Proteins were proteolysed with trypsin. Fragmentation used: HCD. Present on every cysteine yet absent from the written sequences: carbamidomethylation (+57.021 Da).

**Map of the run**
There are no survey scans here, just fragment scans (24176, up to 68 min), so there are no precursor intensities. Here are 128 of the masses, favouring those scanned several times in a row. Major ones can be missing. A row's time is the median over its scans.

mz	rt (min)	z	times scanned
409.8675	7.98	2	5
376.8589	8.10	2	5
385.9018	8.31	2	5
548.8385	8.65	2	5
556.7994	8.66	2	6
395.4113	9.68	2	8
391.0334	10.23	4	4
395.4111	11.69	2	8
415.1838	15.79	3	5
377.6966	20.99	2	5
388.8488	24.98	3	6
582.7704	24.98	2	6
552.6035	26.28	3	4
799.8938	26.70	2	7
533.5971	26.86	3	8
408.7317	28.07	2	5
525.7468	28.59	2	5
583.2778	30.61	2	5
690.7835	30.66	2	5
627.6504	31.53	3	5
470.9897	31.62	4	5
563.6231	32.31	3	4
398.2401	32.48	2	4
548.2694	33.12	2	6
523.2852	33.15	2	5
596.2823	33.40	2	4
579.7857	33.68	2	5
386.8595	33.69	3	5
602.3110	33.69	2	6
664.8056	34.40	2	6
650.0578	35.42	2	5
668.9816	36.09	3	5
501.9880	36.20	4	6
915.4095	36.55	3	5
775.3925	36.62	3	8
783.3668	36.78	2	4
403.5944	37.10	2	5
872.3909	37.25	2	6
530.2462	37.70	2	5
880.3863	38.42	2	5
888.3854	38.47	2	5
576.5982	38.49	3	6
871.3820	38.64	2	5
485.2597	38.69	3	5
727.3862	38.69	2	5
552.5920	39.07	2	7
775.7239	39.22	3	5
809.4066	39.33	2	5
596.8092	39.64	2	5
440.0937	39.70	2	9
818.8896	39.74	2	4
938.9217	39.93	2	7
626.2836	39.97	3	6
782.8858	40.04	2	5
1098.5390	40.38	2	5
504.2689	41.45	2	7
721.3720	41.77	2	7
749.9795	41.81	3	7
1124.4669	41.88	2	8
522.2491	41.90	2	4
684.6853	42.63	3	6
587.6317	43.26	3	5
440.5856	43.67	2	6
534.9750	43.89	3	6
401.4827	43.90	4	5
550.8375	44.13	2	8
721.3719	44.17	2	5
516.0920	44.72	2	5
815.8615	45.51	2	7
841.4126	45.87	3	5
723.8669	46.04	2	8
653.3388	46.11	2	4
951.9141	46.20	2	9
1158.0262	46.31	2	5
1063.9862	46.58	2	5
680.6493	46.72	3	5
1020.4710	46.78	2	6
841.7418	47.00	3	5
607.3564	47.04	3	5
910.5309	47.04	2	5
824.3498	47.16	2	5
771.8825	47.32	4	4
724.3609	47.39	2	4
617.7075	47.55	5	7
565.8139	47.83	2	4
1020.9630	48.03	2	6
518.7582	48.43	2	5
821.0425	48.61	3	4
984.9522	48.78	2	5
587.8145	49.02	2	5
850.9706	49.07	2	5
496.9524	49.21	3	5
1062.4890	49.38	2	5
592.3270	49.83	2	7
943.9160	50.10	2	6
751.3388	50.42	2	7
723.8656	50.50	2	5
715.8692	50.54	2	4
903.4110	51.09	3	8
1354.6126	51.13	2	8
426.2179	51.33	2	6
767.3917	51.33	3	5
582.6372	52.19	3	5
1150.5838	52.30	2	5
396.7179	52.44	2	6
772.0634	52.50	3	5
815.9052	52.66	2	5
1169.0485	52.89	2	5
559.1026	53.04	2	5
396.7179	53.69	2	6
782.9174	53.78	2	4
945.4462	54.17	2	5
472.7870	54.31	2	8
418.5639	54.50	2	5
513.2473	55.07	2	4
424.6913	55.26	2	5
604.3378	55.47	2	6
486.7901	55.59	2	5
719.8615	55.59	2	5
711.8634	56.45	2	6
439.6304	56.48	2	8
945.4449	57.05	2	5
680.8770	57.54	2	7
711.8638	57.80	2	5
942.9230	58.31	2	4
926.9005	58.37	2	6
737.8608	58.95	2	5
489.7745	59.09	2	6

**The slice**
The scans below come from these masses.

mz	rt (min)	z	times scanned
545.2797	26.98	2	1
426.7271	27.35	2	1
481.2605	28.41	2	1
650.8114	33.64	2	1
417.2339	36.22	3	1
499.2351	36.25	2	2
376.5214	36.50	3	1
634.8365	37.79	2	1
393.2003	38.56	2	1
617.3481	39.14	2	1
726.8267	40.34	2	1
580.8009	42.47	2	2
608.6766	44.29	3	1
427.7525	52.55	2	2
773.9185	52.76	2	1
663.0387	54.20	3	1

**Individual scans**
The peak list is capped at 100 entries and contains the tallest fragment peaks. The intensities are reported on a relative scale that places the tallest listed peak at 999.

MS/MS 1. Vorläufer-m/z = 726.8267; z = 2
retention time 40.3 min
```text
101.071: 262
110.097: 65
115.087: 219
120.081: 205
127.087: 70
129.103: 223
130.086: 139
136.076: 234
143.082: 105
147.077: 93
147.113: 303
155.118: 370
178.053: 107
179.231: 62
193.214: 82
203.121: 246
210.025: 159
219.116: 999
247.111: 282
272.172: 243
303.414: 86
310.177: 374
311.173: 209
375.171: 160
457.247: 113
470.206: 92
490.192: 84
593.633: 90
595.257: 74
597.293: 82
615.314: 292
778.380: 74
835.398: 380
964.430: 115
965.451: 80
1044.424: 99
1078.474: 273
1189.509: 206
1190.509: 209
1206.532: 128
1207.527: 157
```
Putative IDs:
* M(+15.99)VQNEGYGTFYK, high
Peak assignments:
* 101.071 = immonium Q
* 120.081 = immonium F
* 129.103 = y1-18
* 130.086 = y1-17
* 136.076 = immonium Y
* 147.113 = y1
* 219.116 = a2
* 247.111 = b2
* 310.177 = y2
* 311.173 = b3-64
* 375.171 = b3
* 457.247 = y3
* 595.257 = y10-17^2+
* 597.293 = y5-18
* 615.314 = y5
* 778.380 = y6
* 835.398 = y7
* 964.430 = y8
* 1078.474 = y9
* 1189.509 = y10-17
* 1190.509 = y10-17 iso1
* 1206.532 = y10
* 1207.527 = y10 iso1

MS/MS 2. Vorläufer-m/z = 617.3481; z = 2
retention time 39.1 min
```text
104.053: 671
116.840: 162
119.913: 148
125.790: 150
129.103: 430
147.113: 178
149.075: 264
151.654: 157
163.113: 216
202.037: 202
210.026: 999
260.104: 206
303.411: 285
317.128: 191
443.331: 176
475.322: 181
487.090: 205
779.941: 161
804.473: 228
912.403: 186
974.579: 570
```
Putative IDs:
* MQGLSIESLKK, high
Peak assignments:
* 104.053 = immonium M
* 129.103 = y1-18
* 147.113 = y1
* 260.104 = b2
* 317.128 = b3
* 475.322 = y4
* 804.473 = y7
* 974.579 = y9

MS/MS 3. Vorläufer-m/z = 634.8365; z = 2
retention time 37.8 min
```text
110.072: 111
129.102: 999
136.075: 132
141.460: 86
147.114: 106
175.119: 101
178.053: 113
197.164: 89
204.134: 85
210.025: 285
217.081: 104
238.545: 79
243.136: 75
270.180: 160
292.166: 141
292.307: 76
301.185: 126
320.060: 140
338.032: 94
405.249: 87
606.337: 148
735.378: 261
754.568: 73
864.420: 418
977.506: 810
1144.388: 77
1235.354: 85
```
Putative IDs:
* YKLEEGGAVFR, high
Peak assignments:
* 136.075 = immonium Y
* 175.119 = y1
* 243.136 = int. LE
* 292.166 = b2
* 405.249 = b3
* 606.337 = y6
* 735.378 = y7
* 864.420 = y8
* 977.506 = y9

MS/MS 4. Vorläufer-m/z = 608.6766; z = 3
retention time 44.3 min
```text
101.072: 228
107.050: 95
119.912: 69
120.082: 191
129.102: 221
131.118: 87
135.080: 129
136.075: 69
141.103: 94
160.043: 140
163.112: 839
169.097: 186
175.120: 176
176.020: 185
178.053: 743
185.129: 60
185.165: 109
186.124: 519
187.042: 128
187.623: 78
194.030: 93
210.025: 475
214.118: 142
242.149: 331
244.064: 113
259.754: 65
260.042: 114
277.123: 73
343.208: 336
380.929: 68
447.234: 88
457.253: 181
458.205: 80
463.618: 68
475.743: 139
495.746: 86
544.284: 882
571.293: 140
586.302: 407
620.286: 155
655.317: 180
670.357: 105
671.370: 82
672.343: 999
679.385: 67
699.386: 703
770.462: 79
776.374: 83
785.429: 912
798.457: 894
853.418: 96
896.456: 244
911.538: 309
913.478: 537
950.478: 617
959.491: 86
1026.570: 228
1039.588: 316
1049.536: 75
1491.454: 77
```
Putative IDs:
* KPAASMIVLQLQSNPAR, high
Peak assignments:
* 101.072 = immonium Q
* 141.103 = int. PA-28
* 169.097 = int. PA
* 175.120 = y1
* 242.149 = int. LQ
* 343.208 = y3
* 457.253 = y4
* 458.205 = int. PAASM
* 544.284 = y5
* 571.293 = int. PAASMI
* 586.302 = b6
* 655.317 = y6-17
* 672.343 = y6
* 699.386 = b7
* 770.462 = a8
* 785.429 = y7
* 798.457 = b8
* 896.456 = y8-17
* 911.538 = b9
* 913.478 = y8
* 1026.570 = y9
* 1039.588 = b10

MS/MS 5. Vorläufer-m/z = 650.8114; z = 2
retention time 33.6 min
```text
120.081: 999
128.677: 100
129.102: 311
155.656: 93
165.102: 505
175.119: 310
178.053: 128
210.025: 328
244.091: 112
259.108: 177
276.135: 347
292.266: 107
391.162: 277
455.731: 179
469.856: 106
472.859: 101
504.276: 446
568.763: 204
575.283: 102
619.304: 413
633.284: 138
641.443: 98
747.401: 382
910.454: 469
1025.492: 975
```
Putative IDs:
* FQDYKDSLER, high
Peak assignments:
* 120.081 = immonium F
* 175.119 = y1
* 244.091 = int. QD
* 259.108 = b2-17
* 276.135 = b2
* 391.162 = b3
* 455.731 = y7^2+
* 504.276 = y4
* 568.763 = y9-17^2+
* 619.304 = y5
* 747.401 = y6
* 910.454 = y7
* 1025.492 = y8

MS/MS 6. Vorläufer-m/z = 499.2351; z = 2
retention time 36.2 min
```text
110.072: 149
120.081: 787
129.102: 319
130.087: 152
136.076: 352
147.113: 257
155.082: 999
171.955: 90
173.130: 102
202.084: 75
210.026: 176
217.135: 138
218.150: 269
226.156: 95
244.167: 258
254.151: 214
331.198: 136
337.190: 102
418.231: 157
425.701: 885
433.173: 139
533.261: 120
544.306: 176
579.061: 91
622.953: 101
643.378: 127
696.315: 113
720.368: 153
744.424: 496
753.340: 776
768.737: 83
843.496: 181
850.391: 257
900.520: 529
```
Putative IDs:
* FPGYDAEAK, high
Peak assignments:
* 120.081 = immonium F
* 129.102 = y1-18
* 130.087 = y1-17
* 136.076 = immonium Y
* 147.113 = y1
* 155.082 = int. PG
* 217.135 = a2
* 218.150 = y2
* 418.231 = y4
* 425.701 = y8^2+
* 433.173 = int. PGYD
* 533.261 = y5
* 696.315 = y6
* 753.340 = y7
* 850.391 = y8

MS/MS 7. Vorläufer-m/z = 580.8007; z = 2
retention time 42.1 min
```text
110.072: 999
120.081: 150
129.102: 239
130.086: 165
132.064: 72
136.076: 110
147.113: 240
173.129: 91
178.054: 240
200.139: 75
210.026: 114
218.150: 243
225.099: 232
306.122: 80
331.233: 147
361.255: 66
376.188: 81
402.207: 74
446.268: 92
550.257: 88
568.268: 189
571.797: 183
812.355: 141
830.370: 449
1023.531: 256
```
Putative IDs:
* HSETLFDIAK, high
Peak assignments:
* 110.072 = immonium H
* 120.081 = immonium F
* 129.102 = y1-18
* 130.086 = y1-17
* 147.113 = y1
* 200.139 = y2-18
* 218.150 = y2
* 225.099 = b2
* 331.233 = y3
* 376.188 = int. LFD
* 446.268 = y4
* 550.257 = b5-18
* 568.268 = b5
* 571.797 = precursor-18^2+
* 812.355 = b7-18
* 830.370 = b7
* 1023.531 = y9

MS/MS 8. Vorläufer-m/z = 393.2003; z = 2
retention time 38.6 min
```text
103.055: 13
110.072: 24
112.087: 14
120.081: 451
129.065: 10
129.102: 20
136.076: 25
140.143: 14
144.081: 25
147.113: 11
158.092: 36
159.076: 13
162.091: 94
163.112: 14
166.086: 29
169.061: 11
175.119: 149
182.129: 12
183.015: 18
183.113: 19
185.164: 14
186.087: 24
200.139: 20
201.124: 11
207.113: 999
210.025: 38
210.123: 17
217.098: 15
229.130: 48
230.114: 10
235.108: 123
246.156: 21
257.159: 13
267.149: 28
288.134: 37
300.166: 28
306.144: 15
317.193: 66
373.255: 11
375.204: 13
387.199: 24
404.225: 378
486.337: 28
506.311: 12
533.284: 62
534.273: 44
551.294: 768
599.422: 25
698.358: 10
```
Putative IDs:
* SFFSAAR, high
Peak assignments:
* 112.087 = immonium R-17
* 120.081 = immonium F
* 158.092 = y1-17
* 159.076 = int. SA
* 175.119 = y1
* 207.113 = a2
* 217.098 = b2-18
* 229.130 = y2-17
* 230.114 = int. SAA
* 235.108 = b2
* 246.156 = y2
* 288.134 = int. FSA-18
* 300.166 = y3-17
* 306.144 = int. FSA
* 317.193 = y3
* 387.199 = y4-17
* 404.225 = y4
* 533.284 = y5-18
* 551.294 = y5
* 698.358 = y6

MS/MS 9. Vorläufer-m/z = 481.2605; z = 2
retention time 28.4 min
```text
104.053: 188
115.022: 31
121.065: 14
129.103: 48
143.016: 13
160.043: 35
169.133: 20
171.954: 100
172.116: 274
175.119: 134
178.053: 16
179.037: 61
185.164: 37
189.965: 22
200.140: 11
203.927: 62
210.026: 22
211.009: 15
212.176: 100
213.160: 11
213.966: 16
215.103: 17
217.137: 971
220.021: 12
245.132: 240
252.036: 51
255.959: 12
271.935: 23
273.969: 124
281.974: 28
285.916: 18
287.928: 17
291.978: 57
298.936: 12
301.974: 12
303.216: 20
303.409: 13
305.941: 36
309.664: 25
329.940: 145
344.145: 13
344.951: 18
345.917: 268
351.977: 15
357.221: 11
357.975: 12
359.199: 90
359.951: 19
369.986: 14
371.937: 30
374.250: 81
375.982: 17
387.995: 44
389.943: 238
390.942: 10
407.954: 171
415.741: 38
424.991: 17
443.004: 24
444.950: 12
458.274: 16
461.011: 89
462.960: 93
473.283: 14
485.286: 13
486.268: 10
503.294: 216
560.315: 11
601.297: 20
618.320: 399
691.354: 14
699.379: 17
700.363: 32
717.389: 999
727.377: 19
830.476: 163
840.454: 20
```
Putative IDs:
* MIVDEAKR, high
Peak assignments:
* 104.053 = immonium M
* 175.119 = y1
* 185.164 = int. IV-28
* 200.140 = int. AK
* 213.160 = int. IV
* 215.103 = int. VD
* 217.137 = a2
* 245.132 = b2
* 303.216 = y2
* 309.664 = y5^2+
* 344.145 = int. VDE
* 357.221 = y3-17
* 359.199 = y6^2+
* 374.250 = y3
* 415.741 = y7^2+
* 485.286 = y4-18
* 486.268 = y4-17
* 503.294 = y4
* 601.297 = y5-17
* 618.320 = y5
* 699.379 = y6-18
* 700.363 = y6-17
* 717.389 = y6
* 830.476 = y7

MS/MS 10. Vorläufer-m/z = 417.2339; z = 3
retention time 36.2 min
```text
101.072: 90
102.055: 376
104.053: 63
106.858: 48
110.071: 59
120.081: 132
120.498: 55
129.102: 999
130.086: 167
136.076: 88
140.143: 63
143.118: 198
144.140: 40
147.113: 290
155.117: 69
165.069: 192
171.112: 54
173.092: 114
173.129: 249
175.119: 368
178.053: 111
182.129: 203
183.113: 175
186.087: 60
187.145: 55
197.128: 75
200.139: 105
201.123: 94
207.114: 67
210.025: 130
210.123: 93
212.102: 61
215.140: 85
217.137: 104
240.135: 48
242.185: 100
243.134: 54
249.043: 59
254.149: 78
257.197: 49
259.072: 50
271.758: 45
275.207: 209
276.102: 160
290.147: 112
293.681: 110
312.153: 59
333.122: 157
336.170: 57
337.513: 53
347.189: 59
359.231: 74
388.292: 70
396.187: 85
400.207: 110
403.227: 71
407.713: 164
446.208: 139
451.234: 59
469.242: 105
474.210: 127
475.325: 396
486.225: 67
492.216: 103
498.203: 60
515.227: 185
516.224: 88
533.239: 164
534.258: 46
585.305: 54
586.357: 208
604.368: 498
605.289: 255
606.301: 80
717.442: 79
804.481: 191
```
Compared with scan 2, this peptide measures about 16.00 Da heavier. The peaks in common include scan 2's y1, y4 and y7. Shifted by that mass: scan 2's b2 to 276.102, b3 to 333.122.
Putative IDs:
* M(+15.99)QGLSIESLKK, high
Peak assignments:
* 101.072 = immonium Q
* 102.055 = immonium E
* 104.053 = immonium M
* 129.102 = y1-18
* 130.086 = y1-17
* 147.113 = y1
* 212.102 = b2-64
* 257.197 = y2-18
* 259.072 = b2-17
* 275.207 = y2
* 276.102 = b2
* 293.681 = y5-18^2+
* 333.122 = b3
* 359.231 = y6^2+
* 388.292 = y3
* 446.208 = b4
* 469.242 = b5-64
* 475.325 = y4
* 515.227 = b5-18
* 533.239 = b5
* 586.357 = y5-18
* 604.368 = y5
* 804.481 = y7

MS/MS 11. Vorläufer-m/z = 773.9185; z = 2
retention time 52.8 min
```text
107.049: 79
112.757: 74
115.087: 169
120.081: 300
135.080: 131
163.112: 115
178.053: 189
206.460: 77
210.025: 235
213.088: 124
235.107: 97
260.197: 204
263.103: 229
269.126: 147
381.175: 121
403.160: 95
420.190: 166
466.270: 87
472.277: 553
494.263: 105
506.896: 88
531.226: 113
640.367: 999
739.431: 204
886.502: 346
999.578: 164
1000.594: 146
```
Putative IDs:
* FDRQ(+0.98)IFVPAPDIK, medium
* FDRQIFVPAPDIK selected as M+1, very low
Peak assignments, assuming the first:
* 120.081 = immonium F
* 213.088 = int. PD
* 235.107 = a2
* 260.197 = y2
* 263.103 = b2
* 381.175 = int. PAPD
* 472.277 = y4
* 494.263 = int. PAPDI
* 531.226 = b4-17
* 640.367 = y6
* 739.431 = y7
* 886.502 = y8
* 999.578 = y9

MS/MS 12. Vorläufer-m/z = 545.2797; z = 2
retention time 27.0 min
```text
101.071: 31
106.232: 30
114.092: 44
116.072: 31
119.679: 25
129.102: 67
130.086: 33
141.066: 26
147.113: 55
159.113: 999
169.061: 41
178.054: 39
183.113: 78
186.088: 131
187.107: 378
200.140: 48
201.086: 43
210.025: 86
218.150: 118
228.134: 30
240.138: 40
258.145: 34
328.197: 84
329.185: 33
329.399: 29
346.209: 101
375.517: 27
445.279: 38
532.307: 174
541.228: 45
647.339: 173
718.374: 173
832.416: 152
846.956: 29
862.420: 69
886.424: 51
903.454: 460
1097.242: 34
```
Putative IDs:
* SVANADSVQAK, high
Peak assignments:
* 101.071 = immonium Q
* 129.102 = y1-18
* 130.086 = y1-17
* 147.113 = y1
* 159.113 = a2
* 186.088 = int. AN
* 187.107 = b2
* 200.140 = y2-18
* 218.150 = y2
* 228.134 = int. VQ
* 240.138 = b3-18
* 258.145 = b3
* 328.197 = y3-18
* 329.185 = y3-17
* 346.209 = y3
* 445.279 = y4
* 532.307 = y5
* 541.228 = b6-17
* 647.339 = y6
* 718.374 = y7
* 832.416 = y8
* 886.424 = y9-17
* 903.454 = y9

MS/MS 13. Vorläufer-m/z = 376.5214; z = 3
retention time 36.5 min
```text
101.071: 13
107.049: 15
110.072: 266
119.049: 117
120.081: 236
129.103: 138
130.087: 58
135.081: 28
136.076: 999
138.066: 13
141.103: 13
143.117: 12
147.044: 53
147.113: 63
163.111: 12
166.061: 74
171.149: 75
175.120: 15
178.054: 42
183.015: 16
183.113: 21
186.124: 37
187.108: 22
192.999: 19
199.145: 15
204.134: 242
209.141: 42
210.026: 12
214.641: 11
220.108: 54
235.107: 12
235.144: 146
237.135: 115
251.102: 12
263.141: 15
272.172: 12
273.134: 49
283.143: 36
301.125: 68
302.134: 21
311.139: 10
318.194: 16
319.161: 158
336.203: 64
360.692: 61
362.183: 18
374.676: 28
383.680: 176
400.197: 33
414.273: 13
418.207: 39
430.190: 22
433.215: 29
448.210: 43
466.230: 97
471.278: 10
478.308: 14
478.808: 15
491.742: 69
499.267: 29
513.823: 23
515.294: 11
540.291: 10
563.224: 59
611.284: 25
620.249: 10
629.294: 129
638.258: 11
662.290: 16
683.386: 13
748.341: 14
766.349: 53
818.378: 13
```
Putative IDs:
* YVVHYFN(+0.98)GK, high
Peak assignments:
* 110.072 = immonium H
* 120.081 = immonium F
* 129.103 = y1-18
* 130.087 = y1-17
* 136.076 = immonium Y
* 147.113 = y1
* 171.149 = int. VV-28
* 186.124 = y2-18
* 187.108 = y2-17
* 199.145 = int. VV
* 204.134 = y2
* 209.141 = int. VH-28
* 235.144 = a2
* 237.135 = int. VH
* 263.141 = b2
* 283.143 = int. YF-28
* 302.134 = y3-17
* 311.139 = int. YF
* 319.161 = y3
* 336.203 = int. VVH
* 383.680 = y6^2+
* 400.197 = int. VHY
* 433.215 = y7^2+
* 466.230 = y4
* 499.267 = b4
* 563.224 = int. HYFN(+0.98)
* 629.294 = y5
* 766.349 = y6

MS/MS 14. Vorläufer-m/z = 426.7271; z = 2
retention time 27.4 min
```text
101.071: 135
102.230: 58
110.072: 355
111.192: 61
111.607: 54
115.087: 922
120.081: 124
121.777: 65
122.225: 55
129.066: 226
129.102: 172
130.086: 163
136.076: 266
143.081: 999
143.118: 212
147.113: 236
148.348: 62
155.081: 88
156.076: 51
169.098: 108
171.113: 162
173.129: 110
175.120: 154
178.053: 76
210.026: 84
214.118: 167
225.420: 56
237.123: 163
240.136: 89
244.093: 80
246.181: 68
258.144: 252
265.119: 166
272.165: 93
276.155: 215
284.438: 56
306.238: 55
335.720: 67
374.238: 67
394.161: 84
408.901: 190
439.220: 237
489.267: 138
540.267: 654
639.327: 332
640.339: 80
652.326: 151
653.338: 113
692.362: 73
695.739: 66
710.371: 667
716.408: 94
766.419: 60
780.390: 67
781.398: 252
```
Putative IDs:
* AAAVTYEK, high
Peak assignments:
* 115.087 = a2
* 129.102 = y1-18
* 130.086 = y1-17
* 136.076 = immonium Y
* 143.081 = b2
* 143.118 = int. AV-28
* 147.113 = y1
* 171.113 = int. AV
* 214.118 = b3
* 237.123 = int. TY-28
* 258.144 = y2-18
* 265.119 = int. TY
* 276.155 = y2
* 394.161 = int. TYE
* 439.220 = y3
* 540.267 = y4
* 639.327 = y5
* 692.362 = y6-18
* 710.371 = y6
* 781.398 = y7
Likely interfering peptide: AGAYDQVK/2 at m/z 426.22, with b2 129.066, y2 246.181, y3 374.238, y4 489.267, y5 652.326, y7 780.390

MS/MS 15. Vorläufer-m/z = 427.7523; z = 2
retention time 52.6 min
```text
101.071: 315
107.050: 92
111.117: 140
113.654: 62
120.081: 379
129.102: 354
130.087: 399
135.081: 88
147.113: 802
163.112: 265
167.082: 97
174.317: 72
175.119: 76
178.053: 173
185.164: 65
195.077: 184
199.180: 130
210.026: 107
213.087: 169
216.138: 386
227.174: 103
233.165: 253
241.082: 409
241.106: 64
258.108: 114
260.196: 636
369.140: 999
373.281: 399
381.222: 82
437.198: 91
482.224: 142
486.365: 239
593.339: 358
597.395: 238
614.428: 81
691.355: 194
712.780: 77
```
Putative IDs:
* (-17.03)-QEQLLLK, high
Peak assignments:
* 101.071 = immonium Q
* 129.102 = y1-18
* 130.087 = y1-17
* 147.113 = y1
* 199.180 = int. LL-28
* 213.087 = a2
* 227.174 = int. LL
* 241.082 = b2
* 258.108 = int. EQ
* 260.196 = y2
* 369.140 = b3
* 373.281 = y3
* 482.224 = b4
* 486.365 = y4
* 597.395 = y5-17
* 614.428 = y5

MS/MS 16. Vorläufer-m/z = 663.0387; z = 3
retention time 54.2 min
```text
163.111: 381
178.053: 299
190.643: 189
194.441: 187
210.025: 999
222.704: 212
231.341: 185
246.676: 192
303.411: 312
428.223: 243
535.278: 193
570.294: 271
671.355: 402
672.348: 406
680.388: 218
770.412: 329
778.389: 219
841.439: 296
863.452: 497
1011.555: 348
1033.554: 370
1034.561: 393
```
Putative IDs:
* APQQPDLLLGLAVTAAHSGK, fairly high
Peak assignments:
* 428.223 = y4
* 570.294 = y6
* 671.355 = y7
* 770.412 = y8
* 841.439 = y9
* 863.452 = b8
* 1011.555 = y11
* 1033.554 = b10
* 1034.561 = b10 iso1

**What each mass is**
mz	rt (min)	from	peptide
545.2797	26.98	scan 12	SVANADSVQAK
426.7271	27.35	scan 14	AAAVTYEK
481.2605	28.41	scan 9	MIVDEAKR
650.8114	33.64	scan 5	FQDYKDSLER
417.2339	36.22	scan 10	M(+15.99)QGLSIESLKK
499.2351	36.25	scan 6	FPGYDAEAK
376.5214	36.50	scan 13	YVVHYFN(+0.98)GK
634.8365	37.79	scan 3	YKLEEGGAVFR
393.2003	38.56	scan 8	SFFSAAR
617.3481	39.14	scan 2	MQGLSIESLKK
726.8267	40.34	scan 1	M(+15.99)VQNEGYGTFYK
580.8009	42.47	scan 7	HSETLFDIAK
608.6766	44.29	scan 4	KPAASMIVLQLQSNPAR
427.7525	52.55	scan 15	(-17.03)-QEQLLLK
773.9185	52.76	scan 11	FDRQ(+0.98)IFVPAPDIK (uncertain)
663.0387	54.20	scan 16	APQQPDLLLGLAVTAAHSGK